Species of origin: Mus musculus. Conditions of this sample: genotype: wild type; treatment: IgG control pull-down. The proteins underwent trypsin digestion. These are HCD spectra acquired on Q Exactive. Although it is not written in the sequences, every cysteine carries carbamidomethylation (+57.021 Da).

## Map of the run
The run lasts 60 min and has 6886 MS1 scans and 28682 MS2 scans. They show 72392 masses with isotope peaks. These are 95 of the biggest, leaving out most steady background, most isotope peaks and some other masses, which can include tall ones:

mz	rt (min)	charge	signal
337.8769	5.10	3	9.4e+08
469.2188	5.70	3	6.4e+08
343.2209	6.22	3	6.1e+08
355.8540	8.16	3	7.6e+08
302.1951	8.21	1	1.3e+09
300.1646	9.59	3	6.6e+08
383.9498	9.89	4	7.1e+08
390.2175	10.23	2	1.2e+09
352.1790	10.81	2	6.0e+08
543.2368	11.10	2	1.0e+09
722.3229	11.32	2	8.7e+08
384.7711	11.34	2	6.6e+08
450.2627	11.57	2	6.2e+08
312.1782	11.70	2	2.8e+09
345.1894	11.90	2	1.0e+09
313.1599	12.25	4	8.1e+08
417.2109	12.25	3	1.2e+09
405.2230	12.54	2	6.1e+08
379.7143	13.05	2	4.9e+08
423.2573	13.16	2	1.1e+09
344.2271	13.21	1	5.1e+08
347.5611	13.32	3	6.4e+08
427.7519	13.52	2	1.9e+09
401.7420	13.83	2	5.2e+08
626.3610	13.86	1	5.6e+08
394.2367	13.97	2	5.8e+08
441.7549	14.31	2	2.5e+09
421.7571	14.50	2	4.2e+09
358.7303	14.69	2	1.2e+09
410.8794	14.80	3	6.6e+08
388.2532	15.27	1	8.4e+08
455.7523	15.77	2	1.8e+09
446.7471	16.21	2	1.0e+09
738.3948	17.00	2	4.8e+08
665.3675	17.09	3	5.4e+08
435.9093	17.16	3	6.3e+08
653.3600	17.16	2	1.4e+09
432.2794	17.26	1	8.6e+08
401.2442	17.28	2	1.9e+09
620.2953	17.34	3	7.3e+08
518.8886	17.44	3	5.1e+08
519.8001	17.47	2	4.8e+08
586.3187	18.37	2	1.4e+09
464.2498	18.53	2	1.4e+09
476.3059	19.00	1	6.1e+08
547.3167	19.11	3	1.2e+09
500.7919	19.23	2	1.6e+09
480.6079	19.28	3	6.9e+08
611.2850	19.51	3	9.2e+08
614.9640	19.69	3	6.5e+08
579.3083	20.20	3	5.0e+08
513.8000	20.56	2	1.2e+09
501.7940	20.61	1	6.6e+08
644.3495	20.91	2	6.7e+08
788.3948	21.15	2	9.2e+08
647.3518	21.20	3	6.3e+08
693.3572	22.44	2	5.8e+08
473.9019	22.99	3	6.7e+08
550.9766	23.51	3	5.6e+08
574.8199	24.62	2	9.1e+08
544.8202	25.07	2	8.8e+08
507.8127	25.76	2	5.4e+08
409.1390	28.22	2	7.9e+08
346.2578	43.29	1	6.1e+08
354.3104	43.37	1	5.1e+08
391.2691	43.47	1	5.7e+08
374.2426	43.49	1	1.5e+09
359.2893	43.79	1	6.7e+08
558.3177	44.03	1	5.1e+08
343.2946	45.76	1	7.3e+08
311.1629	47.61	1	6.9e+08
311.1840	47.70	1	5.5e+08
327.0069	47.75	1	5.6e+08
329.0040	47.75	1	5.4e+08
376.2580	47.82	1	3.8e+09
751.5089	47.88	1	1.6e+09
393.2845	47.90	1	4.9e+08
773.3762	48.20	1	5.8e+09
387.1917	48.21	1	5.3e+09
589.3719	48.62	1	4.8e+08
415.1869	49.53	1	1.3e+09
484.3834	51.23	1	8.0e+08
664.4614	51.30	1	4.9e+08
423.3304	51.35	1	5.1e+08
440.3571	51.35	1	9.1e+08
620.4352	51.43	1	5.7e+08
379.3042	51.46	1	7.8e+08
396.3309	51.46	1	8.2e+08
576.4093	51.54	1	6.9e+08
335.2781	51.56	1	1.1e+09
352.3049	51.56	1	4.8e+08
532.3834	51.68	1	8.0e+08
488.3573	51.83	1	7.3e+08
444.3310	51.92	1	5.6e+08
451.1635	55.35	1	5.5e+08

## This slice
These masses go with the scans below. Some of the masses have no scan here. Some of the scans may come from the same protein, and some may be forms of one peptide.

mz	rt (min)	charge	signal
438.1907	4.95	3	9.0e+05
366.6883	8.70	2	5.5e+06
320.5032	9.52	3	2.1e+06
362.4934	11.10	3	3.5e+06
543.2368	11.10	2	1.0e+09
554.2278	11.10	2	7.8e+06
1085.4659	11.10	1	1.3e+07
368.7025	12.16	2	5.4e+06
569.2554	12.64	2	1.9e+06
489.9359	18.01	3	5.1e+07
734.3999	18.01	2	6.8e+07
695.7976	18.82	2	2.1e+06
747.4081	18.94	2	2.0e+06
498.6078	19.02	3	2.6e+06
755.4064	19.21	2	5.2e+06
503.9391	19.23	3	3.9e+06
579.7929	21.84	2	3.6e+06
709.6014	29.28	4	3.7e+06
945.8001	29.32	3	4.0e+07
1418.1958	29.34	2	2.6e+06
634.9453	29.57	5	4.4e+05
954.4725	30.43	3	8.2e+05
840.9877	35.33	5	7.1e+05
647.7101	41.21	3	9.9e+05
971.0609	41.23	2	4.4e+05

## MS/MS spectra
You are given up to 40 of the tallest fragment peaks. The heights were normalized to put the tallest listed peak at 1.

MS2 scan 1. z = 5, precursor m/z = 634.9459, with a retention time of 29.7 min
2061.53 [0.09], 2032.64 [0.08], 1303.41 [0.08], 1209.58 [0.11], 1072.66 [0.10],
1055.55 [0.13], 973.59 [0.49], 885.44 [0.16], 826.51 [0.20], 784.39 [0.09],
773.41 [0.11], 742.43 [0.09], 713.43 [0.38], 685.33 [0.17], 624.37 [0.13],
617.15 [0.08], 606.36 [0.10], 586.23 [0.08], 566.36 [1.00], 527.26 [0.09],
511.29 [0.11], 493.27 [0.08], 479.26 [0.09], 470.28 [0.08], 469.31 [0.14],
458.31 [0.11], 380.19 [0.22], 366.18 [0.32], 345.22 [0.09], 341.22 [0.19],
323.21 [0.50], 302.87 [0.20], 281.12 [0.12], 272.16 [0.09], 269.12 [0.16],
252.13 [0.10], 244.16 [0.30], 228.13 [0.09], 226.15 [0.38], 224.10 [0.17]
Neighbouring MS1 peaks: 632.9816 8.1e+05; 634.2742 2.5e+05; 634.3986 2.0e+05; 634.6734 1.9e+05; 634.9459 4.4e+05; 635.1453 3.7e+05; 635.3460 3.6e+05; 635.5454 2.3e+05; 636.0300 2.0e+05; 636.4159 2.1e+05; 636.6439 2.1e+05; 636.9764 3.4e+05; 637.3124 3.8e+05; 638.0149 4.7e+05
What each peak is: y(2) +PK at 244.16 | y(4) +PK at 469.31 | y(5) +P at 566.36 | y(6) +F at 713.43 | y(7) +I at 826.51 | y(8) +F at 973.59 | y(9) +V at 1072.66 | y(14)++ at 742.43 | b(6) at 624.37 | b(12) at 1209.58 | y(2)-H2O at 226.15 | b(6)-H2O at 606.36 | internal NI at 228.13 | internal PPG at 252.13 | internal PGN at 269.12 | internal PKP at 323.21 | internal NIL at 341.22 | internal PPGN at 366.18 | internal FPPK at 470.28 | internal PPGNI at 479.26 | internal PKPST at 511.29 | internal PPGSSC at 586.23
Proposed peptide: IPKPSTPPGSSCPPGNILGGPSVFIFPPKPK
How sure: good, 90%

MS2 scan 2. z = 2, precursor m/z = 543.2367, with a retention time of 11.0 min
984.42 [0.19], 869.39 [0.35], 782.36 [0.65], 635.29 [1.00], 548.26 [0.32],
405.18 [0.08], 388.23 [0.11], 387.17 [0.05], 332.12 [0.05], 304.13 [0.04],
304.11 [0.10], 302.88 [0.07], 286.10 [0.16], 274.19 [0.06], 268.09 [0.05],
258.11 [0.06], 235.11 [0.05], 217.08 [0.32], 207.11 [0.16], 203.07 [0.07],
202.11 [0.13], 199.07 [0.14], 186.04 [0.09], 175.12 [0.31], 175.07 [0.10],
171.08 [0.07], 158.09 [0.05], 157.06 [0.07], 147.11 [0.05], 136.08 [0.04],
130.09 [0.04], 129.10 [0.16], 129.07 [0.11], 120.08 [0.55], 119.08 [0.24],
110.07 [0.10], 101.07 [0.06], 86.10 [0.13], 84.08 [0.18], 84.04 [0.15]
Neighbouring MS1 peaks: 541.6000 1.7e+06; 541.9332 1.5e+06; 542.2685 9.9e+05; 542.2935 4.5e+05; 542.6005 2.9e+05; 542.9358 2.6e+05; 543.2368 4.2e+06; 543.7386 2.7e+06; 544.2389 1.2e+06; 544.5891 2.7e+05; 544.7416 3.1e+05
What each peak is: y(1) +R at 175.12 | y(2) +V at 274.19 | y(3) +N at 388.23 | y(4) +C at 548.26 | y(5) +S at 635.29 | y(6) +F at 782.36 | y(7) +S at 869.39 | y(8) +D at 984.42 | b(2) +TD at 217.08 | b(3) +S at 304.11 | y(1)-NH3 at 158.09 | b(2)-H2O at 199.07 | b(3)-H2O at 286.10 | internal DS-CO at 175.07 | internal DS at 203.07 | internal SF-CO at 207.11 | internal SF at 235.11 | imm. F at 120.08
Proposed peptide: TDSFSCNVR
How sure: firm, 99%

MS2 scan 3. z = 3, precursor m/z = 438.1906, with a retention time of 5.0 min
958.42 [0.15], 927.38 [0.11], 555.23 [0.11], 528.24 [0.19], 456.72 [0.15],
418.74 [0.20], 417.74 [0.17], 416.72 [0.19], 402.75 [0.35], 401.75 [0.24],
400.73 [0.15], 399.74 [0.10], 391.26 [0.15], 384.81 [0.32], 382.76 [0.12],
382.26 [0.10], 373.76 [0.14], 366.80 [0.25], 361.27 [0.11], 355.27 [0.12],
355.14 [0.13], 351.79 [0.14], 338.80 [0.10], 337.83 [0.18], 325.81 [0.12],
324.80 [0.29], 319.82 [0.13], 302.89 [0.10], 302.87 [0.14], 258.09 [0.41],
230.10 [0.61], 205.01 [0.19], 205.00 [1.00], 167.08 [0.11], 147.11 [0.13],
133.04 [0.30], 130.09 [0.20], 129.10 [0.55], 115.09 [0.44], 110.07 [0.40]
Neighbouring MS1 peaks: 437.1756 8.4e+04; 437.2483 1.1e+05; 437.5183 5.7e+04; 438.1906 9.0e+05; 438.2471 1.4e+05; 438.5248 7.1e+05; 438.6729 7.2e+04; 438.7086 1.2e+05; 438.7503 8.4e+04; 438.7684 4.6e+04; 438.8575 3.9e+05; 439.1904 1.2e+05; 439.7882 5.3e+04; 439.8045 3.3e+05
What each peak is: y(1) +K at 147.11 | y(7) at 958.42 | y(8)++ +P at 528.24 | b(2) +PC at 258.09 | b(3) +P at 355.14 | y(1)-H2O at 129.10 | y(1)-NH3 at 130.09 | y(4)-H2O at 555.23 | a(2) at 230.10 | imm. H at 110.07 | imm. C(cam) at 133.04
Proposed peptide: PCPPCKECHK
How sure: fair, 70%

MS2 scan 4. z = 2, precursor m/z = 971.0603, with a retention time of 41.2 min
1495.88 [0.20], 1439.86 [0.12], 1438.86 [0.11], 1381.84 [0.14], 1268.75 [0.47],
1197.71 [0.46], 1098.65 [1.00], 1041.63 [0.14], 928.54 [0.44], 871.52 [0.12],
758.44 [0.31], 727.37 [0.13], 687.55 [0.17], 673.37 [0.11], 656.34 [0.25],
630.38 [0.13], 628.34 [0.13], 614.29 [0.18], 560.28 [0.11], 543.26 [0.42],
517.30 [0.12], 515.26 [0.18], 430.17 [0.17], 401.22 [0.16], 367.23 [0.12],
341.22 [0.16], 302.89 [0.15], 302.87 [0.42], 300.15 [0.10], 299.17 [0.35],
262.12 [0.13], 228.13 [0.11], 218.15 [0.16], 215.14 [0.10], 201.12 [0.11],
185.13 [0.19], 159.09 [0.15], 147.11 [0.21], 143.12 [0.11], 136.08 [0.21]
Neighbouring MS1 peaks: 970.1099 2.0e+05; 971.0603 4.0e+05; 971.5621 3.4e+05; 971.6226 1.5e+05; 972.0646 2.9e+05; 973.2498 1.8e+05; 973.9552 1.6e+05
What each peak is: y(1) +K at 147.11 | y(2) +A at 218.15 | y(5) +AEV at 517.30 | y(6) +L at 630.38 | y(8) +GA at 758.44 | y(9) +I at 871.52 | y(10) +G at 928.54 | y(11) +L at 1041.63 | y(12) +G at 1098.65 | y(13) +V at 1197.71 | y(14) +A at 1268.75 | y(15) +L at 1381.84 | y(16) +G at 1438.86 | b(2) +LA at 185.13 | b(3) +N at 299.17 | b(6) +FGG at 560.28 | b(7) +L at 673.37 | b(17) at 1495.88 | y(2)-NH3 at 201.12 | b(6)-NH3 at 543.26 | b(7)-NH3 at 656.34 | b(8)-NH3 at 727.37 | internal GGL at 228.13 | internal NF at 262.12 | internal AEV at 300.15 | internal GLAV at 341.22 | y(16) isotope at 1439.86
Proposed peptide: LANFGGLAVGLGIGALAEVAK
How sure: firm, 99%

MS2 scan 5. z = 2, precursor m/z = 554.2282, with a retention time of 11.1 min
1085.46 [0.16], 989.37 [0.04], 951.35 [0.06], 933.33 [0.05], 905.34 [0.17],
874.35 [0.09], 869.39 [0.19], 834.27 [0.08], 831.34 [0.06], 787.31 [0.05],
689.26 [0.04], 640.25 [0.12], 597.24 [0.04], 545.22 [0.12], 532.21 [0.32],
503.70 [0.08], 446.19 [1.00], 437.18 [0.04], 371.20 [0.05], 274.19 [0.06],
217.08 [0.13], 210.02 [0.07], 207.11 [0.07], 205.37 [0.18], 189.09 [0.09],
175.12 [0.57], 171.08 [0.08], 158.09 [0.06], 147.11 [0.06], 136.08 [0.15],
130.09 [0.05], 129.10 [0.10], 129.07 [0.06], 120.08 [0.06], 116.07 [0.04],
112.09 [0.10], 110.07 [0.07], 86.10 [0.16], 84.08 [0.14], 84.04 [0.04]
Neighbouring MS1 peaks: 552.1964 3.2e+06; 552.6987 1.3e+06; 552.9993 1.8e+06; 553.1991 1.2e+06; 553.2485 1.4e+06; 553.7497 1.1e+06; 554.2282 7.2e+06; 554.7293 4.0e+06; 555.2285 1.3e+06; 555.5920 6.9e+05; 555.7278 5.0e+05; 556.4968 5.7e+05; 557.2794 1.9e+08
Against scan 2, the neutral mass is about 21.98 Da heavier. Recurring here: that scan's y(1), y(2) and y(7).
What each peak is: y(1) +R at 175.12 | y(2) +V at 274.19 | y(7) at 869.39 | y(8)++ +D[Cation:Na] at 503.70 | b(7) at 834.27 | b(8) +V at 933.33 | y(1)-NH3 at 158.09 | y(3)-NH3 at 371.20 | y(8)-NH3 at 989.37 | a(8) at 905.34 | p-H2O++ at 545.22 | imm. R-NH3 at 112.09 | imm. F at 120.08
Proposed peptide: TDSFSCNVR and a sodium ion in place of a proton (+21.982 Da), position not fixed by the fragments
How sure: good, 90%

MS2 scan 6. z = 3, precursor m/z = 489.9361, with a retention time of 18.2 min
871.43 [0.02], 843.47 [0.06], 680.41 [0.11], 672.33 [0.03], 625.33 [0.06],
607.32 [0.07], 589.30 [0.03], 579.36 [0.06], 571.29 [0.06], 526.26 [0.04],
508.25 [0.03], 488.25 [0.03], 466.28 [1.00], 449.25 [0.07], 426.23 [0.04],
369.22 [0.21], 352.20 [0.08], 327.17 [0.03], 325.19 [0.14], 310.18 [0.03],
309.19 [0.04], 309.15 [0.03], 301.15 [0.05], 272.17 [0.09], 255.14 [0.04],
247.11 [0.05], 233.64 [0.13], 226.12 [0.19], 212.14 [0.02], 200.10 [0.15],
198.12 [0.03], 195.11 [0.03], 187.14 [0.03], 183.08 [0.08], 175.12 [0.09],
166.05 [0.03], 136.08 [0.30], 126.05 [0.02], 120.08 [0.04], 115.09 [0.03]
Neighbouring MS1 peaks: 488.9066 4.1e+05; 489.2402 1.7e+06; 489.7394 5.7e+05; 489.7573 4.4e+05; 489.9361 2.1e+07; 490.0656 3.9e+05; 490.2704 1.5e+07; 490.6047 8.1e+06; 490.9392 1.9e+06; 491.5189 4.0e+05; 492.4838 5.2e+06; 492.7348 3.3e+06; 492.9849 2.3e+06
What each peak is: y(1) +R at 175.12 | y(2) +P at 272.17 | y(3) +P at 369.22 | y(4) +P at 466.28 | y(4)++ at 233.64 | y(5) +I at 579.36 | y(6) +T at 680.41 | y(7) +Y at 843.47 | b(2) +AQ at 200.10 | b(3) +T at 301.15 | b(5) +PQ at 526.26 | b(6) +V at 625.33 | y(2)-NH3 at 255.14 | y(3)-NH3 at 352.20 | y(4)-NH3 at 449.25 | b(2)-NH3 at 183.08 | b(5)-H2O at 508.25 | b(6)-H2O at 607.32 | b(8)-H2O at 871.43 | internal PP at 195.11 | internal PQ-CO at 198.12 | internal PQ at 226.12 | internal QTP-H2O at 309.15 | internal PQV at 325.19 | internal QTP at 327.17 | internal TPQV at 426.23 | internal PQVY at 488.25 | internal PQVYT at 589.30 | imm. Y at 136.08
Proposed peptide: AQTPQVYTIPPPR
How sure: firm, 99%

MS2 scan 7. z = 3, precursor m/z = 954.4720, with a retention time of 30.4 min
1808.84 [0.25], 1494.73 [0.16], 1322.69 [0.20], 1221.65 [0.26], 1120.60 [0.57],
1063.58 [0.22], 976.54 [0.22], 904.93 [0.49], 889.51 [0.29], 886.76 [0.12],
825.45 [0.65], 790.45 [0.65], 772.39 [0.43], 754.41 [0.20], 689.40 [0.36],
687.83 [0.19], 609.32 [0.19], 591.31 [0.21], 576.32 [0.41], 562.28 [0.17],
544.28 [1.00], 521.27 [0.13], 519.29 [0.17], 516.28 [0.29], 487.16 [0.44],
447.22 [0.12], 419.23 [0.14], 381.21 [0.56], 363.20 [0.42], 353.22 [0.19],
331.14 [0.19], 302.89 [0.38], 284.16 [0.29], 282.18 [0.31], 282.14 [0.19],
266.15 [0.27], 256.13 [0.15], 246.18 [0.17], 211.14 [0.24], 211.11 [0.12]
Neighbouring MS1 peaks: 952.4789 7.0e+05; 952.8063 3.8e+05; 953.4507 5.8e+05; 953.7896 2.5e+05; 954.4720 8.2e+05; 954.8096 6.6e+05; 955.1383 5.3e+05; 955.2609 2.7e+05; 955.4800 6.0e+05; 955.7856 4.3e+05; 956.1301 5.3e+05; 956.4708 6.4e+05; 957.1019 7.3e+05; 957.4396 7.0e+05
What each peak is: y(2) +VK at 246.18 | y(4) +CL at 519.29 | y(5) +G at 576.32 | y(6) +L at 689.40 | y(7) +T at 790.45 | y(8) +V at 889.51 | y(9) +S at 976.54 | y(10) +S at 1063.58 | y(11) +G at 1120.60 | y(12) +T at 1221.65 | y(13) +T at 1322.69 | y(15) +GD at 1494.73 | y(18) +PGC at 1808.84 | y(18)++ at 904.93 | b(6) at 609.32 | b(7) +Y at 772.39 | b(2)-H2O at 211.11 | b(6)-H2O at 591.31 | internal PL at 211.14 | internal PSV-H2O at 266.15 | internal PPS at 282.14 | internal PLA at 282.18 | internal PSV at 284.16 | internal LGC at 331.14 | internal PPSV at 381.21 | internal PSVY at 447.22 | internal PGCGD at 487.16 | internal PPSVY at 544.28
Proposed peptide: [Delta:H(2)C(2)]-TTPPSVYPLAPGCGDTTGSSVTLGCLVK
How sure: fair, 70%

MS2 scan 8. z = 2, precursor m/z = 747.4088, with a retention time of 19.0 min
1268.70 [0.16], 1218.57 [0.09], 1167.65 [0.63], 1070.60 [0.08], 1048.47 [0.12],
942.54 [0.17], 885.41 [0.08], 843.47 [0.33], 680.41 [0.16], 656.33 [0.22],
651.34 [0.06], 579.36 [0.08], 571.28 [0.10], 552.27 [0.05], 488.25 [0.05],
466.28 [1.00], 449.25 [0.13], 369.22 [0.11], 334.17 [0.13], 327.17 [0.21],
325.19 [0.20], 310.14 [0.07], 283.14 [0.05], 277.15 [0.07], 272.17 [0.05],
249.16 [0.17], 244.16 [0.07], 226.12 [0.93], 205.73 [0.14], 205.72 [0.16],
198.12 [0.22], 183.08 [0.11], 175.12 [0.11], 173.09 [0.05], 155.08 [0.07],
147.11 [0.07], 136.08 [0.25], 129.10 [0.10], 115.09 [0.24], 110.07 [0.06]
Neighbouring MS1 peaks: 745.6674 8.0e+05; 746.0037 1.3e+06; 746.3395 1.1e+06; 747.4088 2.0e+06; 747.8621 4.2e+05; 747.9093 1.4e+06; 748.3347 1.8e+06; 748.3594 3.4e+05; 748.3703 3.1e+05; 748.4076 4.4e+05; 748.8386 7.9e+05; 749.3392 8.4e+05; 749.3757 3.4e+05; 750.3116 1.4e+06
Compared with scan 6, this peptide measures about 26.02 Da heavier. Shared peaks include scan 6's y(1), y(2), y(3), y(4), y(5), y(6) and y(7). Shifted by that mass: that scan's b(2) to 226.12, b(3) to 327.17, b(5) to 552.27, b(6) to 651.34.
What each peak is: y(1) +R at 175.12 | y(2) +P at 272.17 | y(3) +P at 369.22 | y(4) +P at 466.28 | y(5) +I at 579.36 | y(6) +T at 680.41 | y(7) +Y at 843.47 | y(8) +V at 942.54 | y(9) +Q at 1070.60 | y(10) +P at 1167.65 | y(11) +T at 1268.70 | b(2) +[Delta:H(2)C(2)]-AQ at 226.12 | b(3) +T at 327.17 | b(5) +PQ at 552.27 | b(6) +V at 651.34 | y(4)-NH3 at 449.25 | b(3)-NH3 at 310.14 | a(2) at 198.12 | internal PQV at 325.19 | internal PQVY at 488.25 | imm. Y at 136.08
Proposed peptide: [Delta:H(2)C(2)]-AQTPQVYTIPPPR
How sure: good, 85%

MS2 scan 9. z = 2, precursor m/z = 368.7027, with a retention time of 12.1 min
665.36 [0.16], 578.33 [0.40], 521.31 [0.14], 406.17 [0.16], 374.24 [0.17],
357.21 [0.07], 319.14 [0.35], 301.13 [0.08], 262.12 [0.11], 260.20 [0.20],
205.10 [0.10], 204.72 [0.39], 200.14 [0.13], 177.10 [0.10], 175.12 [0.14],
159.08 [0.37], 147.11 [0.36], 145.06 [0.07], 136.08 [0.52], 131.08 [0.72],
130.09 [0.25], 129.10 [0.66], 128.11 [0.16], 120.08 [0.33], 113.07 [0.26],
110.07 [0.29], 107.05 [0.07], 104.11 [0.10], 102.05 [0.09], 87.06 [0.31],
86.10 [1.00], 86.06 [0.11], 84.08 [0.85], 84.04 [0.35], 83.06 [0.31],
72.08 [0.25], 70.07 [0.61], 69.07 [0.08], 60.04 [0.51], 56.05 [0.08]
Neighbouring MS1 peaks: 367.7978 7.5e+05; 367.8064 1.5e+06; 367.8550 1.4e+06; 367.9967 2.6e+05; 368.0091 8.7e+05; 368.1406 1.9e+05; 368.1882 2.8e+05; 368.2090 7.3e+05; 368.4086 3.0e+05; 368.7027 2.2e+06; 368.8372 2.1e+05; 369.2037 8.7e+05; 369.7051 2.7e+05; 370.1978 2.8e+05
What each peak is: y(1) +K at 147.11 | y(2) +I at 260.20 | y(3) +N at 374.24 | y(4) +F at 521.31 | y(5) +G at 578.33 | y(6) +S at 665.36 | b(2) +AS at 159.08 | y(1)-H2O at 129.10 | y(1)-NH3 at 130.09 | y(3)-NH3 at 357.21 | a(2) at 131.08 | internal GFN at 319.14 | internal SGFN at 406.17 | imm. S at 60.04 | imm. K-NH3 at 84.08 | imm. L/I at 86.10 | imm. N at 87.06 | imm. F at 120.08
Proposed peptide: ASGFNIK
How sure: firm, 99%

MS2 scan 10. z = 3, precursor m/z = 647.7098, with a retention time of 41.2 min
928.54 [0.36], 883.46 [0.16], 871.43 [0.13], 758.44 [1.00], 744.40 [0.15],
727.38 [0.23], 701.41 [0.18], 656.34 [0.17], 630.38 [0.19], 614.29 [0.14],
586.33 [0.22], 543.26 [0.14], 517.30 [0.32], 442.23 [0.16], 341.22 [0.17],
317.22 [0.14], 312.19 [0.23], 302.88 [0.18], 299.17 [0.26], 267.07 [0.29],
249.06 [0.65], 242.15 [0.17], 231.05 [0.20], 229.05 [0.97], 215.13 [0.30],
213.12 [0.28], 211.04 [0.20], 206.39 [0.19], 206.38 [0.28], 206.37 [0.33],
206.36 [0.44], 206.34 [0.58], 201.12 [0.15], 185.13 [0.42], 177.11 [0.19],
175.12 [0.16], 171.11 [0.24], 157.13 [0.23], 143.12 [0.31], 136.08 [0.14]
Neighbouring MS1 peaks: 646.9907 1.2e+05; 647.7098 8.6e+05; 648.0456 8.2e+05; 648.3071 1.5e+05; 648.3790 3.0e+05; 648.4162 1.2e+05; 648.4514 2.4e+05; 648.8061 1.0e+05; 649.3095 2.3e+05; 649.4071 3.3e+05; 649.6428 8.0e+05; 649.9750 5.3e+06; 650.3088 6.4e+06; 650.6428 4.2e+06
The same neutral mass as scan 4, at another charge and at about the same time. Recurring here: scan 4's b(2), b(3), y(5), y(6), y(8) and y(10).
What each peak is: y(3) +VAK at 317.22 | y(5) +AE at 517.30 | y(6) +L at 630.38 | y(7) +A at 701.41 | y(8) +G at 758.44 | y(10) +GI at 928.54 | y(19)+++ at 586.33 | b(2) +LA at 185.13 | b(3) +N at 299.17 | b(8) at 744.40 | y(2)-NH3 at 201.12 | b(6)-NH3 at 543.26 | b(7)-NH3 at 656.34 | b(8)-NH3 at 727.38 | b(10)-NH3 at 883.46 | a(2) at 157.13 | internal GLA at 242.15 | internal GLAV at 341.22
Proposed peptide: LANFGGLAVGLGIGALAEVAK
How sure: good, 90%

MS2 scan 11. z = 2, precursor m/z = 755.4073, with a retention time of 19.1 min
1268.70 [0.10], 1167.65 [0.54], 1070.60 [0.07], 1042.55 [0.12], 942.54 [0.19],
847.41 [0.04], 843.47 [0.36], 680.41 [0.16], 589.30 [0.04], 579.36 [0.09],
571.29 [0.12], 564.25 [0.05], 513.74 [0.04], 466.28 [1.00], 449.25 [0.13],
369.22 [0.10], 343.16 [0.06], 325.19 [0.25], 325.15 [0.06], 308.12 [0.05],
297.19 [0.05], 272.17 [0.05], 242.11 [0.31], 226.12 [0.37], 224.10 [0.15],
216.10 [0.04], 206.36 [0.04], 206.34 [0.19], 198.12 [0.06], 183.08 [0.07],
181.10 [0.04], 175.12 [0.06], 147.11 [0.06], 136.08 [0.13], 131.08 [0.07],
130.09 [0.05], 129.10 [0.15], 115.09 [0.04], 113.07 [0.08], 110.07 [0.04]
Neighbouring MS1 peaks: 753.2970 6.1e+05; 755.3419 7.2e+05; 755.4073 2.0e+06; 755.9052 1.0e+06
Compared with scan 6, the neutral mass is about 42.01 Da heavier. Recurring here: scan 6's y(1), y(2), y(3), y(4), y(5), y(6) and y(7). Moved by the same mass: that scan's b(2) to 242.11, b(3) to 343.16.
What each peak is: y(1) +R at 175.12 | y(2) +P at 272.17 | y(3) +P at 369.22 | y(4) +P at 466.28 | y(5) +I at 579.36 | y(6) +T at 680.41 | y(7) +Y at 843.47 | y(8) +V at 942.54 | y(9) +Q at 1070.60 | y(10) +P at 1167.65 | y(11) +T at 1268.70 | b(2) +[Acetyl]-AQ at 242.11 | b(3) +T at 343.16 | y(4)-NH3 at 449.25 | b(2)-H2O at 224.10 | b(3)-H2O at 325.15 | internal PQ-CO at 198.12 | internal PQ at 226.12 | internal PQV at 325.19 | internal PQVYT at 589.30 | imm. Y at 136.08
Proposed peptide: [Acetyl]-AQTPQVYTIPPPR
How sure: good, 85%

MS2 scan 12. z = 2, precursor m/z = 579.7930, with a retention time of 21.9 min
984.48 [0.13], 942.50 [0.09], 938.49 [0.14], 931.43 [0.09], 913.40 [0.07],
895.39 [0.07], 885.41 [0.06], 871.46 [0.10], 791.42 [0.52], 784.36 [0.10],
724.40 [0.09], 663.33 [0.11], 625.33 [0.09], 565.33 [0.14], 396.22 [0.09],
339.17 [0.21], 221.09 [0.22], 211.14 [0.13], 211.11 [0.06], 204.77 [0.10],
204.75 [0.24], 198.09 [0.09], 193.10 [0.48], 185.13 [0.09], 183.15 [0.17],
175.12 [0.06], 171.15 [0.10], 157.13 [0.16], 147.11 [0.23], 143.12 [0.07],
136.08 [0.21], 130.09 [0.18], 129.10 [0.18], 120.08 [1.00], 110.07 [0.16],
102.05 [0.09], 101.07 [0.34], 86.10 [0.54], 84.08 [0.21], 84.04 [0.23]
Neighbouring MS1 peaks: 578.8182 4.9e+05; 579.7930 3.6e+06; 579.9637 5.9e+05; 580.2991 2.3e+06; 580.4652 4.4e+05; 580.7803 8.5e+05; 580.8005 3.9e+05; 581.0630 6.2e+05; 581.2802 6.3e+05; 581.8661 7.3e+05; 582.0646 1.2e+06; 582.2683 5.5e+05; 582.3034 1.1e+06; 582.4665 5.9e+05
What each peak is: y(1) +K at 147.11 | y(7) at 791.42 | y(7)++ at 396.22 | y(8) +F at 938.49 | b(2) +GY at 221.09 | b(8) at 913.40 | y(1)-H2O at 129.10 | y(1)-NH3 at 130.09 | b(8)-H2O at 895.39 | a(2) at 193.10 | a(8) at 885.41 | imm. K-NH3 at 84.08 | imm. F at 120.08 | imm. Y at 136.08
Proposed peptide: GYFPEPVTVK, carrying a sodium ion in place of a proton (+21.982 Da) at an undetermined site
How sure: tentative, 40%

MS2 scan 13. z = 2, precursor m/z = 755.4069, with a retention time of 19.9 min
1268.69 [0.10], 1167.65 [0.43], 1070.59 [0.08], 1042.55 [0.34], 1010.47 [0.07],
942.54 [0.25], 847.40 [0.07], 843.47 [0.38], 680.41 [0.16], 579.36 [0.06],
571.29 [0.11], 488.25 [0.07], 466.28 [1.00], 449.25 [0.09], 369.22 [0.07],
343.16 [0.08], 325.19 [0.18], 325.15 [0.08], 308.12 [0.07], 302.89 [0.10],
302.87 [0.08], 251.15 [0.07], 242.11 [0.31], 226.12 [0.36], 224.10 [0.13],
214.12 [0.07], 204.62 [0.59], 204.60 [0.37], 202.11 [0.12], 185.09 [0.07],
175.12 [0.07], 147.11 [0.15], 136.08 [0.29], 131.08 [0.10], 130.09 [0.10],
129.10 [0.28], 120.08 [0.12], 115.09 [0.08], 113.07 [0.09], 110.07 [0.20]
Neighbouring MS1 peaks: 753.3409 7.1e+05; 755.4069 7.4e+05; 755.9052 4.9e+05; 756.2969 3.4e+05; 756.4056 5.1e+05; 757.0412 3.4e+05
Same precursor as scan 11. Shared peaks include scan 11's y(4), y(5), y(6), y(7), y(8), y(9), y(10) and y(11).
What each peak is: y(1) +R at 175.12 | y(3) +PP at 369.22 | y(4) +P at 466.28 | y(5) +I at 579.36 | y(6) +T at 680.41 | y(7) +Y at 843.47 | y(8) +V at 942.54 | y(9) +Q at 1070.59 | y(10) +P at 1167.65 | y(11) +T at 1268.69 | b(2) +[Acetyl]-AQ at 242.11 | b(3) +T at 343.16 | y(4)-NH3 at 449.25 | b(2)-H2O at 224.10 | b(3)-H2O at 325.15 | a(2) at 214.12 | internal PQ at 226.12 | internal PQV at 325.19 | internal PQVY at 488.25 | imm. Y at 136.08
Proposed peptide: [Acetyl]-AQTPQVYTIPPPR
How sure: good, 85%

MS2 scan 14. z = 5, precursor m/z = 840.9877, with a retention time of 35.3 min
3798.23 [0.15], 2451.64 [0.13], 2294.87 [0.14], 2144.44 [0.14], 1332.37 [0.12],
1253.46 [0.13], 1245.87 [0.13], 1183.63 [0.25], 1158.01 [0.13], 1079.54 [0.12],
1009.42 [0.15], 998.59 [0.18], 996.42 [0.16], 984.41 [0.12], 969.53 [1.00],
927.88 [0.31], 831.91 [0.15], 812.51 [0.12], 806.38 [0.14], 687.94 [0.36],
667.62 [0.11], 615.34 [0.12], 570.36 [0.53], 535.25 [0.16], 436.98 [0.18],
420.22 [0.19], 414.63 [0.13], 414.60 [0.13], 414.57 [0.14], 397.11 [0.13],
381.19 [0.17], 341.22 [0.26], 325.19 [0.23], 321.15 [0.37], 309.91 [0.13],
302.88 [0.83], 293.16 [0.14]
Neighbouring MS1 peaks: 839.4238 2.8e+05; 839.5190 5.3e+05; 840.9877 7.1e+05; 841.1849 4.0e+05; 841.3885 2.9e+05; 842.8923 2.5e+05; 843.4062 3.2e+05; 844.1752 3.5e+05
What each peak is: -
Proposed peptide: not identified

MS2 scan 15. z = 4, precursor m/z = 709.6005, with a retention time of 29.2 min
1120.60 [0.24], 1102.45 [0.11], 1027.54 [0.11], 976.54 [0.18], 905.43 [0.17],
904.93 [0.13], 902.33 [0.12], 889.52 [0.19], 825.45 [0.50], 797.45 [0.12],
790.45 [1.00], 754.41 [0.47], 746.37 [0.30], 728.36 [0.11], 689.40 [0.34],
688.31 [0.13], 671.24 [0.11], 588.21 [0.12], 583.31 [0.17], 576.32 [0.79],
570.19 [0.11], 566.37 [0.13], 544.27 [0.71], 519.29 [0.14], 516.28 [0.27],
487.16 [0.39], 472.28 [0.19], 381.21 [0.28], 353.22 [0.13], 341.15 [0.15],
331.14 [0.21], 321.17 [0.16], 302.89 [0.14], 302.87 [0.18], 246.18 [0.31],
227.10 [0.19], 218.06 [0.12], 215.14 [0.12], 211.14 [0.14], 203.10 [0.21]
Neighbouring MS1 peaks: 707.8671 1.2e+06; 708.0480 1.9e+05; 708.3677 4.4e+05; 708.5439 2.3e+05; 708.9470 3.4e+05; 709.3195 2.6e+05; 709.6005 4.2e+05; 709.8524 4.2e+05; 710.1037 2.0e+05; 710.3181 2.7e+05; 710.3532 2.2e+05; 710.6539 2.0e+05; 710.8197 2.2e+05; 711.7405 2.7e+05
What each peak is: y(2) +VK at 246.18 | y(4) +CL at 519.29 | y(5) +G at 576.32 | y(6) +L at 689.40 | y(7) +T at 790.45 | y(8) +V at 889.52 | y(9) +S at 976.54 | y(11) +GS at 1120.60 | y(18)++ at 904.93 | b(2) +TT at 203.10 | b(6) at 583.31 | b(7) +Y at 746.37 | b(10) +PLA at 1027.54 | b(7)-H2O at 728.36 | internal PL at 211.14 | internal TL at 215.14 | internal GC at 218.06 | internal LGC at 331.14 | internal PPSV at 381.21 | internal PGCGD at 487.16 | internal PPSVY at 544.27 | internal PGCGDT at 588.21 | y(18)++ isotope at 905.43
Proposed peptide: TTPPSVYPLAPGCGDTTGSSVTLGCLVK
How sure: good, 90%

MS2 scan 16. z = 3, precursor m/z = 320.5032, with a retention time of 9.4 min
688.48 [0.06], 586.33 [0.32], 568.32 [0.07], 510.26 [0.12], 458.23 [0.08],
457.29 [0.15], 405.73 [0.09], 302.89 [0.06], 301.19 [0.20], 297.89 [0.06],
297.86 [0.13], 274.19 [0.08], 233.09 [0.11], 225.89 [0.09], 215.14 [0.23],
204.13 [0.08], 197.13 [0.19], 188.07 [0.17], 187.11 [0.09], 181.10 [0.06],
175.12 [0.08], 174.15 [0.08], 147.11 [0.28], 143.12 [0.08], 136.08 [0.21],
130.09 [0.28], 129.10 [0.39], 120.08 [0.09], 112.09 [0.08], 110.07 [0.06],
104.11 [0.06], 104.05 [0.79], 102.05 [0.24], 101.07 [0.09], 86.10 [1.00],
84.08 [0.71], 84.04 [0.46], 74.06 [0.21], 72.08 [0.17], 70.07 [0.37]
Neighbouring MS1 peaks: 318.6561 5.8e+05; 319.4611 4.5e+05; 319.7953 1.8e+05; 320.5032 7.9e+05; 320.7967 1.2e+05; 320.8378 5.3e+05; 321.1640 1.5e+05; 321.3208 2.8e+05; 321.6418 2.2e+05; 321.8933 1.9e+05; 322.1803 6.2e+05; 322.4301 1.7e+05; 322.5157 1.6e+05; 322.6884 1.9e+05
What each peak is: y(1) +K at 147.11 | y(1)++ at 74.06 | y(2) +G at 204.13 | y(3) +P at 301.19 | y(4) +R at 457.29 | y(5) +E at 586.33 | y(1)-H2O at 129.10 | y(1)-NH3 at 130.09 | y(2)-NH3 at 187.11 | y(5)-H2O at 568.32 | y(7)-H2O++ at 405.73 | a(2) at 233.09 | imm. P at 70.07 | imm. E-H2O at 84.04 | imm. K-NH3 at 84.08 | imm. L/I at 86.10 | imm. E at 102.05 | imm. M at 104.05 | imm. R-NH3 at 112.09
Proposed peptide: MELERPGK
How sure: firm, 99%

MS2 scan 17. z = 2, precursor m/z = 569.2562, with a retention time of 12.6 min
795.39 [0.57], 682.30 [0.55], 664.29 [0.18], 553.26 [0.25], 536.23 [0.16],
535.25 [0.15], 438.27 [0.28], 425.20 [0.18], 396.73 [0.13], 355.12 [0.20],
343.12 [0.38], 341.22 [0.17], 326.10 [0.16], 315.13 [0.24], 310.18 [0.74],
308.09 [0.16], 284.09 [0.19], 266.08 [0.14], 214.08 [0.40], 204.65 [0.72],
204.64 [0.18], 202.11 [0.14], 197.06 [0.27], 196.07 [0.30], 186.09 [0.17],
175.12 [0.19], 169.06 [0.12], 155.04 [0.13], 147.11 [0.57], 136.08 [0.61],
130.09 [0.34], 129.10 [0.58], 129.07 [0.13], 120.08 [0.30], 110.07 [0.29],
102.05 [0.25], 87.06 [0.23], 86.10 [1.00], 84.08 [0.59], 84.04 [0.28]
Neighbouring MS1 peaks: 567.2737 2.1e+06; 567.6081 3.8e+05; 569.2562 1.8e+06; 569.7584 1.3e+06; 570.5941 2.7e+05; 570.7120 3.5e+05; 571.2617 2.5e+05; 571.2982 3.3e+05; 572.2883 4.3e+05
What each peak is: y(1) +K at 147.11 | y(2) +Y at 310.18 | y(3) +D at 425.20 | y(4) +Q at 553.26 | y(5) +E at 682.30 | y(6) +L at 795.39 | b(2) +[Acetyl]-NG at 214.08 | b(3) +E at 343.12 | y(1)-H2O at 129.10 | y(1)-NH3 at 130.09 | y(4)-H2O at 535.25 | y(4)-NH3 at 536.23 | y(5)-H2O at 664.29 | b(2)-H2O at 196.07 | b(2)-NH3 at 197.06 | b(3)-NH3 at 326.10 | a(1) at 129.07 | a(2) at 186.09 | a(3) at 315.13 | imm. E-H2O at 84.04 | imm. K-NH3 at 84.08 | imm. L/I at 86.10 | imm. N at 87.06 | imm. E at 102.05 | imm. Y at 136.08
Proposed peptide: [Acetyl]-NGELEQDYK
How sure: fair, 80%

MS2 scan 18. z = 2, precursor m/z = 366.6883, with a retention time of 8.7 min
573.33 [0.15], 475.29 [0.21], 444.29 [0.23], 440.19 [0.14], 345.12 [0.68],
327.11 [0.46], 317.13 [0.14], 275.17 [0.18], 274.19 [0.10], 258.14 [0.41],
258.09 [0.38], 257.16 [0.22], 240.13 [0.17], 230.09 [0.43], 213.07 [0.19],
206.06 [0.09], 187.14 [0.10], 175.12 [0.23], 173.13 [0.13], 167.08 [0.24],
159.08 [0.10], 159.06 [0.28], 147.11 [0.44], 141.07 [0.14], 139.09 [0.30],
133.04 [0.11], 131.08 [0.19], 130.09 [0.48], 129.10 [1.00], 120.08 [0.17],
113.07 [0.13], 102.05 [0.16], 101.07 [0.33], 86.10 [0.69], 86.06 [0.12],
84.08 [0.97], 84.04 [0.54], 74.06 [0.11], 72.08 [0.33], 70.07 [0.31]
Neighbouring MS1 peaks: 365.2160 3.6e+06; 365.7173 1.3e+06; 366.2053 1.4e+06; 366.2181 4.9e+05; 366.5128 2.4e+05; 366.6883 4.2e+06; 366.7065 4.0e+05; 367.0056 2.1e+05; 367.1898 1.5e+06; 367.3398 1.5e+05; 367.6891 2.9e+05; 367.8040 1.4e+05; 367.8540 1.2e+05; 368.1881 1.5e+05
What each peak is: y(1) +K at 147.11 | y(3) +GA at 275.17 | b(3) +[Delta:H(2)C(2)]-TGC at 345.12 | y(1)-H2O at 129.10 | y(1)-NH3 at 130.09 | y(3)-H2O at 257.16 | y(3)-NH3 at 258.14 | b(2)-H2O at 167.08 | b(3)-H2O at 327.11 | b(4)-H2O at 440.19 | a(3) at 317.13 | imm. T at 74.06 | imm. K-NH3 at 84.08 | imm. L/I at 86.10 | imm. C(cam) at 133.04
Proposed peptide: [Delta:H(2)C(2)]-TGCIGAK
How sure: tentative, 50%

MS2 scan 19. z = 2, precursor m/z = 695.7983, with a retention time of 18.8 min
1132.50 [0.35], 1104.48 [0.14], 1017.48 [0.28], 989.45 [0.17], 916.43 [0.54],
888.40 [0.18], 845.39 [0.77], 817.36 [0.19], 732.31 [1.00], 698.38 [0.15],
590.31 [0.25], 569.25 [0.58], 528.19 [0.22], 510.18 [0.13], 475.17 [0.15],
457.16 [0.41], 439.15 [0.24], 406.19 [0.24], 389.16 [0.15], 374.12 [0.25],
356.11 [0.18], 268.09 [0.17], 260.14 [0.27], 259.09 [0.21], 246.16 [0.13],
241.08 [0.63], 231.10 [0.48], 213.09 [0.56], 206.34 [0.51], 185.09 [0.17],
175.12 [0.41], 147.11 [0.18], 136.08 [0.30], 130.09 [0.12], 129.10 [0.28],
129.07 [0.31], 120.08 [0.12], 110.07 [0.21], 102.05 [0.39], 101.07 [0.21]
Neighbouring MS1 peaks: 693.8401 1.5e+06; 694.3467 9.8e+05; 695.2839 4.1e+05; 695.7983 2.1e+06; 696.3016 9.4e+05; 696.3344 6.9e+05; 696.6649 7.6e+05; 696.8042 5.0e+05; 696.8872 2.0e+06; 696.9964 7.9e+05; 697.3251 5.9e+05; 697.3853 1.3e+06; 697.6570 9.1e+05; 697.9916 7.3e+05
What each peak is: y(1) +R at 175.12 | y(2) +A at 246.16 | y(3) +C at 406.19 | y(4) +Y at 569.25 | y(5) +Y at 732.31 | y(6) +L at 845.39 | y(7) +A at 916.43 | y(8) +T at 1017.48 | y(9) +D at 1132.50 | b(2) +[Acetyl]-SE at 259.09 | b(3) +D at 374.12 | b(4) +T at 475.17 | y(3)-NH3 at 389.16 | b(2)-H2O at 241.08 | b(3)-H2O at 356.11 | b(4)-H2O at 457.16 | b(5)-H2O at 528.19 | a(1) at 102.05 | a(2) at 231.10 | imm. Y at 136.08
Proposed peptide: [Acetyl]-SEDTALYYCAR
How sure: tentative, 45%
Could also be: [Acetyl]-SEDTAIYYCAR, tentative, 45%
Leucine and isoleucine cannot be told apart here.

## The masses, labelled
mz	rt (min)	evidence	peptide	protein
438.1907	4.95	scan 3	PCPPCKECHK (uncertain)	Ighg, if the peptide is right
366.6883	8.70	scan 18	[Delta:H(2)C(2)]-TGCIGAK (only a guess)	Rpl11, if the peptide is right
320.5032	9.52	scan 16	MELERPGK	Fga
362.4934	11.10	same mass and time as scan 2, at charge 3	TDSFSCNVR	Ighg
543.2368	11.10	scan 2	TDSFSCNVR	Ighg
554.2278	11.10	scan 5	TDSFSCNVR plus a sodium ion in place of a proton (+21.982 Da), site not determined	Ighg
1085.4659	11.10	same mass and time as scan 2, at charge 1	TDSFSCNVR	Ighg
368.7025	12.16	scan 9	ASGFNIK	Igh
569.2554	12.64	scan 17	[Acetyl]-NGELEQDYK (uncertain)	Ig gamma-3 chain C region (P03987), if the peptide is right
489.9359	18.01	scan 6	AQTPQVYTIPPPR	Ig gamma-3 chain C region (P03987)
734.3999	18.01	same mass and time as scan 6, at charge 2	AQTPQVYTIPPPR	Ig gamma-3 chain C region (P03987)
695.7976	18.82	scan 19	[Acetyl]-SEDTALYYCAR (I or L uncertain)	Igh
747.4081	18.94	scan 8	[Delta:H(2)C(2)]-AQTPQVYTIPPPR	Ig gamma-3 chain C region (P03987)
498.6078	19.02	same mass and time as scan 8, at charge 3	[Delta:H(2)C(2)]-AQTPQVYTIPPPR	Ig gamma-3 chain C region (P03987)
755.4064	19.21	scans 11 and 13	[Acetyl]-AQTPQVYTIPPPR	Ig gamma-3 chain C region (P03987)
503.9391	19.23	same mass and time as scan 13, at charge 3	[Acetyl]-AQTPQVYTIPPPR	Ig gamma-3 chain C region (P03987)
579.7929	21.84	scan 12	GYFPEPVTVK plus a sodium ion in place of a proton (+21.982 Da), site not determined (only a guess)	Ig gamma-3 chain C region (P03987), if the peptide is right
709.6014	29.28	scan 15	TTPPSVYPLAPGCGDTTGSSVTLGCLVK	Ighg
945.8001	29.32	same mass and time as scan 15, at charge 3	TTPPSVYPLAPGCGDTTGSSVTLGCLVK	Ighg
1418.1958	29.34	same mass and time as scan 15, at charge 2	TTPPSVYPLAPGCGDTTGSSVTLGCLVK	Ighg
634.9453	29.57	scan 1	IPKPSTPPGSSCPPGNILGGPSVFIFPPKPK	Ig gamma-3 chain C region (P03987)
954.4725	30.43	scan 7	[Delta:H(2)C(2)]-TTPPSVYPLAPGCGDTTGSSVTLGCLVK (uncertain)	Ighg, if the peptide is right
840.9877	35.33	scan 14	not assigned	-
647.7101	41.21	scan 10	LANFGGLAVGLGIGALAEVAK	Coq8a
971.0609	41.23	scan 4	LANFGGLAVGLGIGALAEVAK	Coq8a

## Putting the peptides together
- Scans 1, 6, 8, 11 and 13: 2 peptides of Ig gamma-3 chain C region (P03987). These scans cover residues 100-130 and 225-237 of its 398 residues. Scans 12 and 17 may belong here too.
- Scans 2, 5 and 15: 2 peptides of Ighg protein (Ighg, Q91Z05). These scans cover residues 140-167 and 446-454 of its 473 residues. Scans 3 and 7 may belong here too.
- Scans 9 and 19: 2 peptides of Igh protein (Igh, Q505N9). These scans cover residues 43-49 and 107-117 of its 468 residues.